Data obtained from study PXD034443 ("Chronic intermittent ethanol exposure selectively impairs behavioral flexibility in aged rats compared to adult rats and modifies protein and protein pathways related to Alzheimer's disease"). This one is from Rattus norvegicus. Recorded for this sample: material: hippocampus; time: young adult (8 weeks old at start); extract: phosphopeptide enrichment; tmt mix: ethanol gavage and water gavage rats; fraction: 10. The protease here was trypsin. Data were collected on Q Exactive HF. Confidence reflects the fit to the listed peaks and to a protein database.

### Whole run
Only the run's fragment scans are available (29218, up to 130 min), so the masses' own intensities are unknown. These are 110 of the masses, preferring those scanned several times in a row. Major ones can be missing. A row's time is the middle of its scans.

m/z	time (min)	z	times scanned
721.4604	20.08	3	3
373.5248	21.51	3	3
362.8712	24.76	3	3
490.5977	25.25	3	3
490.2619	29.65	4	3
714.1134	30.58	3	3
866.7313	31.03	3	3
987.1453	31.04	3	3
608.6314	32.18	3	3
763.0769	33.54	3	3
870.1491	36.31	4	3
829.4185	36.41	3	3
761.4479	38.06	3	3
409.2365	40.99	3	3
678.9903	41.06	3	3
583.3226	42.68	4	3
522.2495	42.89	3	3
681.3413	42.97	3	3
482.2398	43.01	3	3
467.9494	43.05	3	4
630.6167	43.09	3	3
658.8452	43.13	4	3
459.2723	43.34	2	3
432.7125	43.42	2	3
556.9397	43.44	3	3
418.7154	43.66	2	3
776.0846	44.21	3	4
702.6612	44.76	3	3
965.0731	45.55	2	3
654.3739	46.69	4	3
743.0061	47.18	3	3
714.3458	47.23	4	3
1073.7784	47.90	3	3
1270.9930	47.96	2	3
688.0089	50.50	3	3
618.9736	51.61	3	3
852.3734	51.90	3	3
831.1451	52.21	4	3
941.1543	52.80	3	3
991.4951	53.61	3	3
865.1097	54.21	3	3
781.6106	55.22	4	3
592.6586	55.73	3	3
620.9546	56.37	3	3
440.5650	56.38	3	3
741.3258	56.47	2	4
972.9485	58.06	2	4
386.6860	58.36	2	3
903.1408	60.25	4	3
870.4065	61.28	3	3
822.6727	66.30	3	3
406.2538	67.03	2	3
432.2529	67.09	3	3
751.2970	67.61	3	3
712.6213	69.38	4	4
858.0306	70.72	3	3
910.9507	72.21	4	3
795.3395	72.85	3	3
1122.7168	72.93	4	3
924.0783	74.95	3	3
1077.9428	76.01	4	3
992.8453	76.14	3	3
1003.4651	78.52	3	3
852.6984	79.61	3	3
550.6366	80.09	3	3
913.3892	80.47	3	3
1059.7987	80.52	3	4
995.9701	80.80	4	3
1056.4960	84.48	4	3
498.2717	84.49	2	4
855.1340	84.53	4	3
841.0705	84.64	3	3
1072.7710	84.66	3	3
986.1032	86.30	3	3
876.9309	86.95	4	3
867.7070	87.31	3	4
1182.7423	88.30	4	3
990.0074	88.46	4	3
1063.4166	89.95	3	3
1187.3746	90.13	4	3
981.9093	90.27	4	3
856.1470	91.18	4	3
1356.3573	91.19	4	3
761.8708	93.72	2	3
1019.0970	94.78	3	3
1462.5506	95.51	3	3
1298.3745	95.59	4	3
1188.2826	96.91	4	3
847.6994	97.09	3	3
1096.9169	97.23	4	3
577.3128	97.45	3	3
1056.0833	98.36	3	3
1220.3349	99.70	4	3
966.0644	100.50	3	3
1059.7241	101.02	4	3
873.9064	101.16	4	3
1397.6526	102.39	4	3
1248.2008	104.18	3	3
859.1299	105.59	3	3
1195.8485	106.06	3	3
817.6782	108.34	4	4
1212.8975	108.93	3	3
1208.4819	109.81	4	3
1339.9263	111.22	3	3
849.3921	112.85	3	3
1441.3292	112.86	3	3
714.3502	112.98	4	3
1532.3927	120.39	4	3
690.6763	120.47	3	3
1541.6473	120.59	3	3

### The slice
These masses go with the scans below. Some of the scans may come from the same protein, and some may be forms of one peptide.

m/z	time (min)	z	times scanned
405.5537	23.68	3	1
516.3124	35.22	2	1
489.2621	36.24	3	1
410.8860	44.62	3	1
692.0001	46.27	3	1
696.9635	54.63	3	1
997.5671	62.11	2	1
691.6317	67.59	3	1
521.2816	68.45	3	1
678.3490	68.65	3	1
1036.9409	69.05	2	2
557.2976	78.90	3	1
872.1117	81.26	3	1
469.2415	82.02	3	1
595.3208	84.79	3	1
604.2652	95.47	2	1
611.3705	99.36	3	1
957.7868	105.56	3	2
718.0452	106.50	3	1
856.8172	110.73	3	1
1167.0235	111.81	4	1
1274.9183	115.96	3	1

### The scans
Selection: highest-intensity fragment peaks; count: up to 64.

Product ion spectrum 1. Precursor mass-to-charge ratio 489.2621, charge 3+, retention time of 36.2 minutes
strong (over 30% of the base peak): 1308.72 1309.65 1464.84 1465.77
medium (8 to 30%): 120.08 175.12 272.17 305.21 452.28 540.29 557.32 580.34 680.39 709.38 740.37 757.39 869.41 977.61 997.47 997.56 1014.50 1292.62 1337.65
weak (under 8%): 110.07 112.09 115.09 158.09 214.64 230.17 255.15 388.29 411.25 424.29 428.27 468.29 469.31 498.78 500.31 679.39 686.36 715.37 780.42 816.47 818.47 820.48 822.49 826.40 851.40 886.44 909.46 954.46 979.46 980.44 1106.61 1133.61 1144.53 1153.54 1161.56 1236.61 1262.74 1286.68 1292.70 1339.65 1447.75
Fragment assignments:
m/z 112.09: immonium R-NH3
m/z 120.08: immonium F
m/z 158.09: y1-NH3
m/z 175.12: y1
m/z 214.64: y3^2
m/z 255.15: y2-NH3
m/z 272.17: y2
m/z 305.21: whole tag
m/z 411.25: y3-NH3
m/z 424.29: a1
m/z 428.27: y3
m/z 452.28: b1
m/z 540.29: y4-NH3
m/z 557.32: y4
m/z 580.34: b2
m/z 686.36: y5
m/z 709.38: b3
m/z 740.37: y6-NH3
m/z 757.39: y6
m/z 780.42: b4
m/z 869.41: y7-NH3
m/z 886.44: y7
m/z 909.46: b5
m/z 997.47: y8-NH3
m/z 1014.50: y8
m/z 1465.77: prec
ID: (+304.21)-FQEAEERPR
Match confidence: high, 99%
Could also be: nothing close

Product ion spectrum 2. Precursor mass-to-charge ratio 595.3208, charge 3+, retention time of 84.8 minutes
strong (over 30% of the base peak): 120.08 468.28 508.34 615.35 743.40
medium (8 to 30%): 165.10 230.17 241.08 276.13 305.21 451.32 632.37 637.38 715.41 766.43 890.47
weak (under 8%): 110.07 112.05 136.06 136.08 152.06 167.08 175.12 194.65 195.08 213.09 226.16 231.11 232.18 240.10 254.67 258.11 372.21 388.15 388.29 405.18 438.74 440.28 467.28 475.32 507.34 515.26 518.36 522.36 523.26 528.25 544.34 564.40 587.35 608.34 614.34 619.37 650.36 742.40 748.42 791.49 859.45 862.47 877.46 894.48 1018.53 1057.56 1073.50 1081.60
Fragment assignments:
m/z 120.08: immonium F
m/z 136.08: immonium Y
m/z 226.16: y1^2
m/z 240.10: int(QE-H2O)
m/z 254.67: y2^2
m/z 258.11: int(QE)
m/z 276.13: int(FQ)
m/z 305.21: whole tag
m/z 405.18: int(FQE)
m/z 438.74: y5-H2O^2
m/z 440.28: a1
m/z 451.32: y1
m/z 468.28: b1
m/z 508.34: y2
m/z 587.35: a2
m/z 615.35: b2
m/z 619.37: y3-H2O
m/z 637.38: y3
m/z 715.41: a3
m/z 743.40: b3
m/z 748.42: y4-H2O
m/z 766.43: y4
m/z 862.47: a4
m/z 877.46: y5-NH3
m/z 890.47: b4
m/z 894.48: y5
m/z 1018.53: b5
ID: (+304.21)-YFQFQEEGK(+304.21)
Match confidence: high, 99%
Could also be: nothing close

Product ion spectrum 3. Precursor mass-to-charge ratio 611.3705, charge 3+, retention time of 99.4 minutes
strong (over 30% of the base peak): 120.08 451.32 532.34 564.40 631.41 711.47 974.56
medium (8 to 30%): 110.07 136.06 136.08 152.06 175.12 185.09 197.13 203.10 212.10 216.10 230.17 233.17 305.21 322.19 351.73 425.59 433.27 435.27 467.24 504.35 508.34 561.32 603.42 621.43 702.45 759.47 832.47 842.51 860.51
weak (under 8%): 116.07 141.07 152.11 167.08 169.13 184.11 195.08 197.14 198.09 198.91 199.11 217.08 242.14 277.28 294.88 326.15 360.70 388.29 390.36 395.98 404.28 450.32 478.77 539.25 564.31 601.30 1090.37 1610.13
Fragment assignments:
m/z 120.08: immonium F
m/z 198.09: int(TN-H2O)
m/z 216.10: int(TN)
m/z 305.21: whole tag
m/z 433.27: b1
m/z 451.32: y1
m/z 504.35: a2
m/z 532.34: b2
m/z 564.40: y2
m/z 603.42: a3
m/z 631.41: b3
m/z 702.45: b4
m/z 711.47: y3
m/z 759.47: b5
m/z 842.51: b6-H2O
m/z 860.51: b6
m/z 974.56: b7
ID: (+304.21)-QVVAGTNFFIK(+304.21)
Match confidence: high, 99%
Could also be: nothing close

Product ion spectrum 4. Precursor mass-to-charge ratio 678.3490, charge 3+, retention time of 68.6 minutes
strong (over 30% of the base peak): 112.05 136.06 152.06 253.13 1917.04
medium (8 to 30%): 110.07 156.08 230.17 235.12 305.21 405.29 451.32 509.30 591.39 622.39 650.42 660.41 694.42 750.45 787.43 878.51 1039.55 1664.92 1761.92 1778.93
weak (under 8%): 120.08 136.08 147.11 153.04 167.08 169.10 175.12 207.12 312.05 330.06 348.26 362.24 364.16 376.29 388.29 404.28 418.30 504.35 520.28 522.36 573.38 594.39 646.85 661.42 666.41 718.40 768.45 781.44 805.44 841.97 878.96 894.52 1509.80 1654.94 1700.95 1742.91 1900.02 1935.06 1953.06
Fragment assignments:
m/z 110.07: immonium H
m/z 120.08: immonium F
m/z 156.08: y1
m/z 235.12: y2-H2O
m/z 253.13: y2
m/z 305.21: whole tag
m/z 362.24: b1
m/z 364.16: y3-H2O
m/z 509.30: b2
m/z 594.39: a3
m/z 622.39: b3
m/z 750.45: b4
m/z 787.43: y11-H3PO4^2
m/z 841.97: b10-H3PO4^2
m/z 878.51: b5
ID: (+304.21)-GFLQQSSS(+79.97)K(+304.21)EPH
Match confidence: low, 40%
Could also be: (+304.21)-GFLQQSS(+79.97)SK(+304.21)EPH (very low, 35%); (+304.21)-GFLQQS(+79.97)SSK(+304.21)EPH (very low, 25%)
The peaks do not settle the modification site.

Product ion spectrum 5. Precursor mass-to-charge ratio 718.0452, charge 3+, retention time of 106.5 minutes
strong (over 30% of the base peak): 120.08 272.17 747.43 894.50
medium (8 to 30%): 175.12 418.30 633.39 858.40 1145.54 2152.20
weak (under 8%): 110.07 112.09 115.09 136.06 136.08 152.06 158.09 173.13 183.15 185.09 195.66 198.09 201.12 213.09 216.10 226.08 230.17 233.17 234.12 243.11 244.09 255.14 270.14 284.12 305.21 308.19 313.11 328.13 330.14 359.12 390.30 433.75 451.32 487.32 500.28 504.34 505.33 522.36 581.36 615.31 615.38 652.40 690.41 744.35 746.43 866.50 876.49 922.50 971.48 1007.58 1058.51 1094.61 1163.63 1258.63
Fragment assignments:
m/z 112.09: immonium R-NH3
m/z 120.08: immonium F
m/z 158.09: y1-NH3
m/z 173.13: int(LS-CO)
m/z 175.12: y1
m/z 185.09: int(DP-CO)
m/z 198.09: int(SQ-H2O)
m/z 201.12: int(LS)
m/z 213.09: int(DP)
m/z 216.10: int(SQ)
m/z 226.08: int(NE-H2O)
m/z 243.11: int(QN)
m/z 244.09: int(NE)
m/z 255.14: y2-NH3
m/z 272.17: y2
m/z 305.21: whole tag
m/z 330.14: int(SQN)
m/z 359.12: int(NED)
m/z 390.30: a1
m/z 418.30: b1
m/z 487.32: b2-H2O
m/z 500.28: y4
m/z 505.33: b2
m/z 615.31: y5
m/z 615.38: b3-H2O
m/z 633.39: b3
m/z 744.35: y6
m/z 747.43: b4
m/z 858.40: y7
m/z 866.50: a5
m/z 876.49: b5-H2O
m/z 894.50: b5
m/z 971.48: y8
m/z 1007.58: b6
m/z 1058.51: y9
m/z 1094.61: b7
m/z 1145.54: y10
m/z 1163.63: b8-H2O
m/z 1258.63: y11
ID: (+304.21)-ISQNFLSSINEDIDPR
Match confidence: high, 99%
Could also be: nothing close

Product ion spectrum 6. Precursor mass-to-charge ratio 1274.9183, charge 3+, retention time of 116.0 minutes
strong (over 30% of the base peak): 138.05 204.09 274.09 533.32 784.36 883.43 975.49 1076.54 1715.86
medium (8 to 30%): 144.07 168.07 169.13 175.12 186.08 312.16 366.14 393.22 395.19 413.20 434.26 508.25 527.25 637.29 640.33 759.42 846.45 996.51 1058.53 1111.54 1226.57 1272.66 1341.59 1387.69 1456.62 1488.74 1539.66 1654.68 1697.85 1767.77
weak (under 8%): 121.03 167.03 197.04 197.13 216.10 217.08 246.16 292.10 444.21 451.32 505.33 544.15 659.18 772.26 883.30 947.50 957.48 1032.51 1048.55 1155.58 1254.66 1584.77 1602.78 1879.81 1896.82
Fragment assignments:
m/z 169.13: int(VP-CO)
m/z 175.12: y1
m/z 197.13: int(VP)
m/z 216.10: int(TN)
m/z 217.08: int(ES)
m/z 246.16: y2
m/z 312.16: int(PVD)
m/z 393.22: y3
m/z 413.20: int(VPES)
m/z 434.26: b1
m/z 444.21: int(DTNL)
m/z 505.33: a2
m/z 508.25: y4
m/z 527.25: int(PVDTN)
m/z 533.32: b2
m/z 637.29: y5
m/z 640.33: int(PVDTNL)
m/z 759.42: b4
m/z 784.36: y6
m/z 846.45: b5
m/z 883.43: y7
m/z 947.50: a6
m/z 957.48: b6-H2O
m/z 975.49: b6
m/z 996.51: y8
m/z 1048.55: a7
m/z 1058.53: b7-H2O
m/z 1076.54: b7
m/z 1111.54: y9
m/z 1155.58: b8-H2O
m/z 1226.57: y10
m/z 1254.66: b9-H2O
m/z 1272.66: b9
m/z 1341.59: y11
m/z 1387.69: b10
m/z 1456.62: y12
m/z 1488.74: b11
m/z 1539.66: y13-H3PO4
m/z 1584.77: b12-H2O
m/z 1602.78: b12
m/z 1654.68: y14-H3PO4
m/z 1697.85: b13-H2O
m/z 1715.86: b13
m/z 1767.77: y15-H3PO4
m/z 1896.82: y16-H3PO4
ID: (+304.21)-EVPESETPVDTNLIELDT(+79.97)N(+0.98)DDDIVFEDFAR
Match confidence: fairly high, 90%
Could also be: nothing close

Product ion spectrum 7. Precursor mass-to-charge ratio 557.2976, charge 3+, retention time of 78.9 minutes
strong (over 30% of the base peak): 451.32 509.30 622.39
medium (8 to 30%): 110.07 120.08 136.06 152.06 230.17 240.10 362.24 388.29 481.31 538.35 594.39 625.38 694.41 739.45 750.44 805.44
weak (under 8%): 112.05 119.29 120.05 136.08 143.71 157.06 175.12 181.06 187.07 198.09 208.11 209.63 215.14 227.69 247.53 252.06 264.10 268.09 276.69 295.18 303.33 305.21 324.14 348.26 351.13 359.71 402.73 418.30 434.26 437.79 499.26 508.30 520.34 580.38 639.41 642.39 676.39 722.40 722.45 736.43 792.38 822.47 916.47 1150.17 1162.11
Fragment assignments:
m/z 120.08: immonium F
m/z 305.21: whole tag
m/z 362.24: b1
m/z 451.32: y1
m/z 481.31: a2
m/z 509.30: b2
m/z 520.34: y2-H2O
m/z 538.35: y2
m/z 594.39: a3
m/z 622.39: b3
m/z 625.38: y3
m/z 694.41: y4-H3PO4
m/z 722.45: a4
m/z 750.44: b4
m/z 792.38: y4
m/z 822.47: y5-H3PO4
ID: (+304.21)-GFLQQS(+79.97)SSK(+304.21)
Match confidence: fairly high, 95%
Could also be: nothing close

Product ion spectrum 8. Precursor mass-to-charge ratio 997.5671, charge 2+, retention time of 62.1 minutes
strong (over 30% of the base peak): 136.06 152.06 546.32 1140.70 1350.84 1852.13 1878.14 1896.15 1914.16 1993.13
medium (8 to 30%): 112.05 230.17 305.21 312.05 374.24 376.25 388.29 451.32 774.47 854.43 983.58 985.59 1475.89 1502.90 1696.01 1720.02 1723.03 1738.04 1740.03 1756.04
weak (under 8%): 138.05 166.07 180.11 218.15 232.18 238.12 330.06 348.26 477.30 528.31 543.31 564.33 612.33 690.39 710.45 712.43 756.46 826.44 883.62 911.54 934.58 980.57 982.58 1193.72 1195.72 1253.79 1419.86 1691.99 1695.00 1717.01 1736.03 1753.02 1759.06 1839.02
Fragment assignments:
m/z 305.21: whole tag
m/z 348.26: a1
m/z 376.25: b1
m/z 451.32: y1
m/z 477.30: b2
m/z 546.32: b3-H3PO4
m/z 690.39: int(PC(+57.02)K(+304.21))
m/z 756.46: b5-H3PO4
m/z 826.44: a5
m/z 854.43: b5
m/z 883.62: y2
m/z 1140.70: y4
m/z 1253.79: y5
m/z 1350.84: y6
m/z 1419.86: y7-H3PO4
ID: (+304.21)-ATS(+79.97)PLPC(+57.02)K(+304.21)K(+304.21)
Match confidence: high, 99%
Could also be: nothing close

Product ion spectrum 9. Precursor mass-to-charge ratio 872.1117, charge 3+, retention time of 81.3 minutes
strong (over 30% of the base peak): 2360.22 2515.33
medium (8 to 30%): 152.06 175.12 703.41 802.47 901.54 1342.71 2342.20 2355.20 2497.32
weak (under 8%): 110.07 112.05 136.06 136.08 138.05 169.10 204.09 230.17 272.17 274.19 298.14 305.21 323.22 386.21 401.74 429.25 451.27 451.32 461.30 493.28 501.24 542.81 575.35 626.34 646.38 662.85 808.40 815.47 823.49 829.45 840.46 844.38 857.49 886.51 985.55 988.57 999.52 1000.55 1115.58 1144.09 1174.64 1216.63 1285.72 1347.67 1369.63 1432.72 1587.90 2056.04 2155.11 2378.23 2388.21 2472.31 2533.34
Fragment assignments:
m/z 175.12: y1
m/z 305.21: whole tag
m/z 429.25: y8-H3PO4^2
m/z 461.30: b2
m/z 493.28: y9-H3PO4^2
m/z 542.81: y10-H3PO4^2
m/z 575.35: b4
m/z 646.38: b5
m/z 703.41: b6
m/z 802.47: b7
m/z 808.40: y15-H3PO4^2
m/z 857.49: y8-H3PO4
m/z 901.54: b8
m/z 985.55: y9-H3PO4
m/z 988.57: b9
m/z 1174.64: b11
m/z 1342.71: y12-H3PO4
m/z 1432.72: b13
m/z 2056.04: y21-H3PO4
m/z 2155.11: y22-H3PO4
ID: (+304.21)-GVGGAGVVSADEEVQTLSGS(+79.97)VRR
Match confidence: low, 45%
Could also be: (+304.21)-GVGGAGVVSADEEVQTLS(+79.97)GSVRR (very low, 35%); (+304.21)-GVGGAGVVSADEEVQT(+79.97)LSGSVRR (very low, 20%)
The peaks do not settle the modification site.

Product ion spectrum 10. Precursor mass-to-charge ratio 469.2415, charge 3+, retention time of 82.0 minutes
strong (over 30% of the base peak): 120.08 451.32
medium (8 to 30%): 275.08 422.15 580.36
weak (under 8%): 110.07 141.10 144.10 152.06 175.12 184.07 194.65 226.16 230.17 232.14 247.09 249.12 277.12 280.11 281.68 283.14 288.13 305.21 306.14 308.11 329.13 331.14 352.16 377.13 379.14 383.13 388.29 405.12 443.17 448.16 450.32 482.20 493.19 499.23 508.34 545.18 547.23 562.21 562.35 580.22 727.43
Fragment assignments:
m/z 120.08: immonium F
m/z 226.16: y1^2
m/z 247.09: a2
m/z 249.12: int(FE-CO)
m/z 275.08: b2
m/z 277.12: int(FE)
m/z 280.11: int(C(+57.02)F-CO)
m/z 281.68: y2-H2O^2
m/z 288.13: int(FAS-H2O)
m/z 305.21: whole tag
m/z 306.14: int(FAS)
m/z 308.11: int(C(+57.02)F)
m/z 379.14: int(C(+57.02)FA)
m/z 405.12: b3-NH3
m/z 422.15: b3
m/z 451.32: y1
m/z 493.19: b4
m/z 562.21: b5-H2O
m/z 562.35: y2-H2O
m/z 580.22: b5
m/z 580.36: y2
m/z 727.43: y3
ID: NC(+57.02)FASVFEK(+304.21)
Match confidence: high, 99%
Could also be: nothing close

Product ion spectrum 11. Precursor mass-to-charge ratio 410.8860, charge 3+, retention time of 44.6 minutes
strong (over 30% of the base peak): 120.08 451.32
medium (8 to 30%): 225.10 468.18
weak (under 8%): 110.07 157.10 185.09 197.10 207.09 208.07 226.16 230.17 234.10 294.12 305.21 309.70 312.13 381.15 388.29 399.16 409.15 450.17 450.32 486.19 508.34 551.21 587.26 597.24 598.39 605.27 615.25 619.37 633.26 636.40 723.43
Fragment assignments:
m/z 110.07: immonium H
m/z 120.08: immonium F
m/z 197.10: a2
m/z 207.09: b2-H2O
m/z 225.10: b2
m/z 226.16: y1^2
m/z 294.12: b3-H2O
m/z 305.21: whole tag
m/z 312.13: b3
m/z 381.15: b4-H2O
m/z 399.16: b4
m/z 451.32: y1
m/z 468.18: b5-H2O
m/z 486.19: b5
m/z 598.39: y2
m/z 605.27: a6
m/z 615.25: b6-H2O
m/z 633.26: b6
ID: SHSSSFFK(+304.21)
Match confidence: high, 99%
Could also be: nothing close

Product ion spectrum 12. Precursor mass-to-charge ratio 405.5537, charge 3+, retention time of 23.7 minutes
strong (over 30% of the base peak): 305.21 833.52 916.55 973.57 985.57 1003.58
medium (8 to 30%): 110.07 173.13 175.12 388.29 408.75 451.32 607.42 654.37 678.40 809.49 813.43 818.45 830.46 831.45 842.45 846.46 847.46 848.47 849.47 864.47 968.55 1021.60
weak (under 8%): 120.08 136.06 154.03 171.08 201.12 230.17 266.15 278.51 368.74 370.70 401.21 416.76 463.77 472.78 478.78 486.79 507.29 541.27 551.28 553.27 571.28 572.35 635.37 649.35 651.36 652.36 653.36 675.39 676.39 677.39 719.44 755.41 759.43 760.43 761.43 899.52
Fragment assignments: -
ID: no reliable match

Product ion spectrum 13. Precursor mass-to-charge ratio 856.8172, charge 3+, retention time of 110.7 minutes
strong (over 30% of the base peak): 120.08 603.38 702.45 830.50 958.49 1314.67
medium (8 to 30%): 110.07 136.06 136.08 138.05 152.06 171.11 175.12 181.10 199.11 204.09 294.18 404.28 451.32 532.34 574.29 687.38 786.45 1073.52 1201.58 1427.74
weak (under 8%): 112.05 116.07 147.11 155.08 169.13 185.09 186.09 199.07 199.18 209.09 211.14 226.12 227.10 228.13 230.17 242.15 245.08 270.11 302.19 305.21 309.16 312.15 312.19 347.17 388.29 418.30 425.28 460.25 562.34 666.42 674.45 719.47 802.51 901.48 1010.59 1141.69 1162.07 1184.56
Fragment assignments:
m/z 171.11: int(AV)
m/z 175.12: y1
m/z 181.10: int(PT-H2O)
m/z 199.11: int(PT)
m/z 226.12: int(QP)
m/z 228.13: int(VQ)
m/z 242.15: int(LQ)
m/z 294.18: int(PTL-H2O)
m/z 305.21: whole tag
m/z 312.19: int(PTL)
m/z 347.17: y3
m/z 404.28: b1
m/z 425.28: int(PTLI)
m/z 460.25: y4
m/z 532.34: b2
m/z 574.29: y5
m/z 603.38: b3
m/z 666.42: int(PTLILQ)
m/z 674.45: a4
m/z 687.38: y6
m/z 702.45: b4
m/z 786.45: y7
m/z 802.51: a5
m/z 830.50: b5
m/z 901.48: y8
m/z 958.49: y9
m/z 1010.59: b7-H2O
m/z 1073.52: y10
m/z 1141.69: b8
m/z 1184.56: y11-NH3
m/z 1201.58: y11
m/z 1314.67: y12
m/z 1427.74: y13
ID: (+304.21)-VQAVQPTLILQDGDVINLGDR
Match confidence: high, 99%
Could also be: nothing close

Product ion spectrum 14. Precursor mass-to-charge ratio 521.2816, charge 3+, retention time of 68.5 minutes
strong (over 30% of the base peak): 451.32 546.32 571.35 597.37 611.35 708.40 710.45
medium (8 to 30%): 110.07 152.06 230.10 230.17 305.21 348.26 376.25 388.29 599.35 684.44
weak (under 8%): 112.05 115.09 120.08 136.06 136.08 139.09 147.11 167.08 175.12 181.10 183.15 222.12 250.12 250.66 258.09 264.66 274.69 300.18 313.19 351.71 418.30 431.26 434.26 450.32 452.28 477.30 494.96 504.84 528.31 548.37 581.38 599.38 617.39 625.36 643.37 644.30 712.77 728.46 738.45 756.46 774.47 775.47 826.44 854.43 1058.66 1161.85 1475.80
Relative to scan 8, this peptide measures about 432.30 Da lighter. Shared peaks include that scan's b1, b2, b5 and y1. Moved by the same mass: scan 8's y4 to 708.40 (y3 here).
Fragment assignments:
m/z 230.10: int(PC(+57.02)-CO)
m/z 258.09: int(PC(+57.02))
m/z 305.21: whole tag
m/z 348.26: a1
m/z 376.25: b1
m/z 451.32: y1
m/z 477.30: b2
m/z 546.32: b3-H3PO4
m/z 611.35: y2
m/z 643.37: b4-H3PO4
m/z 644.30: b3
m/z 708.40: y3
m/z 756.46: b5-H3PO4
m/z 826.44: a5
m/z 854.43: b5
ID: (+304.21)-ATS(+79.97)PLPC(+57.02)K(+304.21)
Match confidence: high, 99%
Could also be: nothing close

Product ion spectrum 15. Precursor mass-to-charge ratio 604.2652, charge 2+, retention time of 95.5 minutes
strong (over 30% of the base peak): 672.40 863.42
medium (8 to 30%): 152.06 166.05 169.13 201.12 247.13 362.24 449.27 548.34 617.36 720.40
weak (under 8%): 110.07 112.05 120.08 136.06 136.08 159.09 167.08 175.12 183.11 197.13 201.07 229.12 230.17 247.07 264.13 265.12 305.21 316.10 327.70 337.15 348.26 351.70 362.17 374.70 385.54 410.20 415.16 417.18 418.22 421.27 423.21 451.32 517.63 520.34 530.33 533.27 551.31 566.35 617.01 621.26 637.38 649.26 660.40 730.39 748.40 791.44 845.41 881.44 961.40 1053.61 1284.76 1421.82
Fragment assignments:
m/z 229.12: y2-H2O
m/z 247.13: y2
m/z 305.21: whole tag
m/z 362.24: b1
m/z 421.27: a2
m/z 449.27: b2
m/z 520.34: a3
m/z 530.33: b3-H2O
m/z 548.34: b3
m/z 617.36: b4-H3PO4
m/z 748.40: b5-H3PO4
m/z 863.42: b6-H3PO4
m/z 961.40: b6
ID: (+304.21)-GSVS(+79.97)MDLD
Match confidence: high, 99%
Could also be: nothing close

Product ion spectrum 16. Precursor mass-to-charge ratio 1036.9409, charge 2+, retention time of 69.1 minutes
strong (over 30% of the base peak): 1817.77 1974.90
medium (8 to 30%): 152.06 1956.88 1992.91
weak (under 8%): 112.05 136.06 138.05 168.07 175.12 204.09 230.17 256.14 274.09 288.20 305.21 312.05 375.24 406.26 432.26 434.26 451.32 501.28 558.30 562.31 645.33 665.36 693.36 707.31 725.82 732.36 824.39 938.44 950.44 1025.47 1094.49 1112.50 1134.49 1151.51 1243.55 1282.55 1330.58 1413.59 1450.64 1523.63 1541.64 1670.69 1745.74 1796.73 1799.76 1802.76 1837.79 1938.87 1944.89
Fragment assignments:
m/z 175.12: y1
m/z 288.20: y2
m/z 305.21: whole tag
m/z 375.24: y3
m/z 406.26: a1
m/z 432.26: y4
m/z 434.26: b1
m/z 501.28: y5-H3PO4
m/z 558.30: y6-H3PO4
m/z 562.31: b2
m/z 645.33: y7-H3PO4
m/z 665.36: a3
m/z 693.36: b3
m/z 732.36: y8-H3PO4
m/z 824.39: b4
m/z 938.44: b5
m/z 950.44: y10-H3PO4
m/z 1025.47: b6
m/z 1094.49: b7-H2O
m/z 1112.50: b7
m/z 1151.51: y12-H3PO4
m/z 1243.55: b8
m/z 1282.55: y13-H3PO4
m/z 1330.58: b9
m/z 1413.59: y14-H3PO4
m/z 1541.64: y15-H3PO4
ID: (+304.21)-EQMMNSSMSSGS(+79.97)GSLR
Match confidence: fairly high, 95%
Could also be: nothing close

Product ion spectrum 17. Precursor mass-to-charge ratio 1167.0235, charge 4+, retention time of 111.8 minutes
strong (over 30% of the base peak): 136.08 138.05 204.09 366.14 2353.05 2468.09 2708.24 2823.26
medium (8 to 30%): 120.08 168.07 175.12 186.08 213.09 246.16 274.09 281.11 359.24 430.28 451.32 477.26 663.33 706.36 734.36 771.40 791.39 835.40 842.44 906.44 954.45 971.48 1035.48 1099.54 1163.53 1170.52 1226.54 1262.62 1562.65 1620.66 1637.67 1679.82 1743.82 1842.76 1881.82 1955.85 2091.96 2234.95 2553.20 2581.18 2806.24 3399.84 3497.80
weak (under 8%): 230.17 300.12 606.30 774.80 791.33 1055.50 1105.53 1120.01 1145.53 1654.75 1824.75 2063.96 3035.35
Fragment assignments:
m/z 120.08: immonium F
m/z 136.08: immonium Y
m/z 175.12: y1
m/z 213.09: int(DP)
m/z 246.16: y2
m/z 300.12: int(PDS)
m/z 359.24: y3
m/z 430.28: y4
m/z 477.26: b2
m/z 606.30: b3
m/z 663.33: b4
m/z 706.36: y6
m/z 734.36: b5
m/z 771.40: y7-CH4SO
m/z 791.39: b6
m/z 835.40: y7
m/z 842.44: y8-CH4SO
m/z 906.44: y8
m/z 954.45: b7
m/z 971.48: y9-CH4SO
m/z 1035.48: y9
m/z 1055.50: b8
m/z 1099.54: y10-CH4SO
m/z 1120.01: b18^2
m/z 1145.53: y10-H2O
m/z 1163.53: y10
m/z 1170.52: b9
m/z 1562.65: b13
m/z 1743.82: y16-H3PO4
m/z 1881.82: b15
m/z 2063.96: a17
m/z 2091.96: b17
m/z 2468.09: b20
m/z 2553.20: a21
m/z 2581.18: b21
m/z 2806.24: b23-H2O
ID: (+304.21)-GDEGAGYTDGYGDYRPLFDNLQDPDSVS(+79.97)LQEAEM(+15.99)EALAR
Match confidence: low, 55%
Could also be: (+304.21)-GDEGAGYTDGYGDYRPLFDNLQDPDS(+79.97)VSLQEAEM(+15.99)EALAR (low, 40%)
The peaks do not settle the modification site.

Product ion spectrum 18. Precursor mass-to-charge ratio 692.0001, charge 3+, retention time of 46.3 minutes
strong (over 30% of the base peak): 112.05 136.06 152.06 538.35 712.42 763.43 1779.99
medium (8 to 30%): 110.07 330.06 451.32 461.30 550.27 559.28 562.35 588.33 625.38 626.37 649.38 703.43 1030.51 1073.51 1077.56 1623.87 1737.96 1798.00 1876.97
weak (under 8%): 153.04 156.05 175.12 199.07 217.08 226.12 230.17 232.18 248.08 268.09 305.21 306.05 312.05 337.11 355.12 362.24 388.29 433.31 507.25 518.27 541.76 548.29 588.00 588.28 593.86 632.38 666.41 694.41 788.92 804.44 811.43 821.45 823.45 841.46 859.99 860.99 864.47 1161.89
Fragment assignments:
m/z 305.21: whole tag
m/z 362.24: b1
m/z 433.31: a2
m/z 451.32: y1
m/z 461.30: b2
m/z 538.35: y2
m/z 562.35: b3
m/z 625.38: y3
m/z 649.38: b4
m/z 694.41: y4-H2O
m/z 712.42: y4
m/z 763.43: b5
m/z 823.45: y5-H2O
m/z 841.46: y5
m/z 864.47: b6
ID: (+304.21)-GVTSNTS(+79.97)DSESSSK(+304.21)
Match confidence: medium, 70%
Could also be: (+304.21)-GVTSNTSDS(+79.97)ESSSK(+304.21) (very low, 25%)
The peaks do not settle the modification site.

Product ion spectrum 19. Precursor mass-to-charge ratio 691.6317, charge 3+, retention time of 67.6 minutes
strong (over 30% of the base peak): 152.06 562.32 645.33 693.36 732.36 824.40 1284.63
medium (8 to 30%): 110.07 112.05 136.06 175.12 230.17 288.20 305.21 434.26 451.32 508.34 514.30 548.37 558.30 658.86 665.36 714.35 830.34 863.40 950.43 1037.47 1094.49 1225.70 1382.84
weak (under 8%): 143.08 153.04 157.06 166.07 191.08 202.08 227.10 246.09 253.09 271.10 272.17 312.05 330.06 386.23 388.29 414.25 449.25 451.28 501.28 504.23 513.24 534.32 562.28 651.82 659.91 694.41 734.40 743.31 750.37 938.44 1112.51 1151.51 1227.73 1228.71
The same neutral mass as scan 16, at another charge. A modification may sit on another residue here, which would move the fragments between the two sites. Shared peaks include scan 16's b1, b2, b3, b4, b5, b7, y1 and y2.
Fragment assignments:
m/z 175.12: y1
m/z 202.08: int(NS)
m/z 246.09: int(MN)
m/z 288.20: y2
m/z 305.21: whole tag
m/z 414.25: y4-H3PO4
m/z 434.26: b1
m/z 501.28: y5-H3PO4
m/z 534.32: a2
m/z 558.30: y6-H3PO4
m/z 562.32: b2
m/z 645.33: y7-H3PO4
m/z 665.36: a3
m/z 693.36: b3
m/z 732.36: y8-H3PO4
m/z 743.31: y7
m/z 824.40: b4
m/z 830.34: y8
m/z 863.40: y9-H3PO4
m/z 938.44: b5
m/z 950.43: y10-H3PO4
m/z 1037.47: y11-H3PO4
m/z 1094.49: b7-H2O
m/z 1112.51: b7
m/z 1151.51: y12-H3PO4
ID: (+304.21)-EQMMNSSMSSGSGS(+79.97)LR
Match confidence: fairly high, 85%
Could also be: (+304.21)-EQMMNSSMSSGS(+79.97)GSLR (very low, 15%)
The peaks do not settle the modification site.

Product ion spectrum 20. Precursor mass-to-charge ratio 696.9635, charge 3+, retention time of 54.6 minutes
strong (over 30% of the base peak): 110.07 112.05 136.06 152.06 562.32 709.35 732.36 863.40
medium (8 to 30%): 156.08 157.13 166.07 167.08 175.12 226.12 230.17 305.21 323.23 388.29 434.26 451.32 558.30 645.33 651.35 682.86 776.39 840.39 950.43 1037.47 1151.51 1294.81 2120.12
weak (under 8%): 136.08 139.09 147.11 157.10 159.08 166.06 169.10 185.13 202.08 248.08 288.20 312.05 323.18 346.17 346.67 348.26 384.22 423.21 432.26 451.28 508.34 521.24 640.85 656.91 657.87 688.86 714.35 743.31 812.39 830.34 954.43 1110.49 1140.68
Against scan 19, this peptide measures about 16.00 Da heavier. Shared peaks include that scan's b1, b2, y1, y2, y7 and y8. Shifted by that mass: scan 19's b3 to 709.35, b4 to 840.39, b5 to 954.43.
Fragment assignments:
m/z 175.12: y1
m/z 202.08: int(NS)
m/z 288.20: y2
m/z 305.21: whole tag
m/z 432.26: y4
m/z 434.26: b1
m/z 558.30: y6-H3PO4
m/z 562.32: b2
m/z 645.33: y7-H3PO4
m/z 709.35: b3
m/z 732.36: y8-H3PO4
m/z 743.31: y7
m/z 776.39: b4-CH4SO
m/z 812.39: a4
m/z 830.34: y8
m/z 840.39: b4
m/z 863.40: y9-H3PO4
m/z 950.43: y10-H3PO4
m/z 954.43: b5
m/z 1037.47: y11-H3PO4
m/z 1110.49: b7-H2O
m/z 1151.51: y12-H3PO4
ID: (+304.21)-EQM(+15.99)MNSSMSSGS(+79.97)GSLR
Match confidence: fairly high, 90%
Could also be: nothing close

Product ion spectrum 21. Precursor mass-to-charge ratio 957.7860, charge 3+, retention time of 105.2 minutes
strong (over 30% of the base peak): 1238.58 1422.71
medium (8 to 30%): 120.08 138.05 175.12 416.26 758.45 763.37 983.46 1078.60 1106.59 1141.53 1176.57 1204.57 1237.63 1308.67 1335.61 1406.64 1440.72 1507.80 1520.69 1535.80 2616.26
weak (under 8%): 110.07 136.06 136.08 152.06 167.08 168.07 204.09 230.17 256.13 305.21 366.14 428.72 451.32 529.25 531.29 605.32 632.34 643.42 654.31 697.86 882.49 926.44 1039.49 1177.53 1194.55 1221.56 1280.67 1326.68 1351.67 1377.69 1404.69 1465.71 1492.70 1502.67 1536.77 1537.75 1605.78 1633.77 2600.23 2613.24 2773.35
Fragment assignments: -
ID: unknown

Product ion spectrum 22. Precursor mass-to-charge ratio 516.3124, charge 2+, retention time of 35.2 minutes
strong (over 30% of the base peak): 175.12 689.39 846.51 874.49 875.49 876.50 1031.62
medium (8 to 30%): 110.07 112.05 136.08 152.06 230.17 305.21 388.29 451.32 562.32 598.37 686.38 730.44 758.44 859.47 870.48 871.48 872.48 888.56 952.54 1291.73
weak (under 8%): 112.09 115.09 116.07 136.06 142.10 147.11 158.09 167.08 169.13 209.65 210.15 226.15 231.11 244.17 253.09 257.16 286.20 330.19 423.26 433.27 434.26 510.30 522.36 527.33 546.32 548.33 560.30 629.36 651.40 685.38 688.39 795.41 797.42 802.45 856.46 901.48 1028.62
Fragment assignments:
m/z 112.09: immonium R-NH3
m/z 158.09: y1-NH3
m/z 175.12: y1
m/z 257.16: y2-NH3
m/z 305.21: whole tag
m/z 434.26: b1
m/z 510.30: y5-NH3
m/z 527.33: y5
m/z 562.32: b3
m/z 598.37: y6
m/z 730.44: a5
m/z 758.44: b5
m/z 1031.62: prec
ID: (+304.21)-EAGPVVR
Match confidence: fairly high, 90%
Could also be: nothing close

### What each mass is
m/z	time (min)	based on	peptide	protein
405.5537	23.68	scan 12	unlabelled	-
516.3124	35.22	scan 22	(+304.21)-EAGPVVR	Dlg3
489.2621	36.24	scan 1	(+304.21)-FQEAEERPR	Hsph1
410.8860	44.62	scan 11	SHSSSFFK(+304.21)	Ddt
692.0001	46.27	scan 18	(+304.21)-GVTSNTS(+79.97)DSESSSK(+304.21) (site uncertain)	Dlg3
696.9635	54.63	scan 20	(+304.21)-EQM(+15.99)MNSSMSSGS(+79.97)GSLR	Dlg3
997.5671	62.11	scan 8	(+304.21)-ATS(+79.97)PLPC(+57.02)K(+304.21)K(+304.21)	Isyna1
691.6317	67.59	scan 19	(+304.21)-EQMMNSSMSSGSGS(+79.97)LR (site uncertain)	Dlg3
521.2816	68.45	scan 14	(+304.21)-ATS(+79.97)PLPC(+57.02)K(+304.21)	Isyna1
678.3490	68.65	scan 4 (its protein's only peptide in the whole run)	(+304.21)-GFLQQSSS(+79.97)K(+304.21)EPH (site uncertain)	Slc38a3 (rests on one peptide)
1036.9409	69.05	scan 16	(+304.21)-EQMMNSSMSSGS(+79.97)GSLR	Dlg3
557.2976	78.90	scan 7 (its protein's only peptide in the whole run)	(+304.21)-GFLQQS(+79.97)SSK(+304.21)	Slc38a3 (rests on one peptide)
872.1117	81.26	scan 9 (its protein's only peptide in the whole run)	(+304.21)-GVGGAGVVSADEEVQTLSGS(+79.97)VRR (site uncertain)	RCG35099, isoform CRA_a (A6HGF7) (rests on one peptide)
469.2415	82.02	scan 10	NC(+57.02)FASVFEK(+304.21)	Arpc2
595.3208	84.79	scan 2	(+304.21)-YFQFQEEGK(+304.21)	Arpc2
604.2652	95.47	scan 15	(+304.21)-GSVS(+79.97)MDLD	Hsph1
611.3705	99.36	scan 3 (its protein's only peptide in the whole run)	(+304.21)-QVVAGTNFFIK(+304.21)	Cstb (rests on one peptide)
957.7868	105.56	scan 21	unlabelled	-
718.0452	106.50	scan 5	(+304.21)-ISQNFLSSINEDIDPR	Abr
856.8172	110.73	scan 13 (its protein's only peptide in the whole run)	(+304.21)-VQAVQPTLILQDGDVINLGDR	Mblac2 (rests on one peptide)
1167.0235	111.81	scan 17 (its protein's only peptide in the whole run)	(+304.21)-GDEGAGYTDGYGDYRPLFDNLQDPDSVS(+79.97)LQEAEM(+15.99)EALAR (site uncertain)	Abca2 (rests on one peptide)
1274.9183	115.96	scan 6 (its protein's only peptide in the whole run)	(+304.21)-EVPESETPVDTNLIELDT(+79.97)N(+0.98)DDDIVFEDFAR	Arrb1 (rests on one peptide)

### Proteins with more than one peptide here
- Scans 1 and 15: 2 peptides of Heat shock protein 105 kDa (Hsph1, Q66HA8). These scans cover residues 707-715 and 851-858 of its 858 residues.
- Scans 2 and 10: 2 peptides of Actin-related protein 2/3 complex subunit 2 (Arpc2, P85970). These scans cover residues 119-136 of its 300 residues.
- Scans 4 and 7: 2 peptides of Sodium-coupled neutral amino acid transporter 3 (Slc38a3, Q9JHZ9). These scans cover residues 46-57 of its 504 residues.
- Scans 8 and 14: 2 peptides of Inositol-3-phosphate synthase 1 (Isyna1, Q6AYK3). These scans cover residues 522-530 of its 557 residues.
- Scans 16, 18, 19, 20 and 22: 3 peptides of Disks large homolog 3 (Dlg3, Q62936). These scans cover residues 223-229, 500-515 and 626-639 of its 849 residues.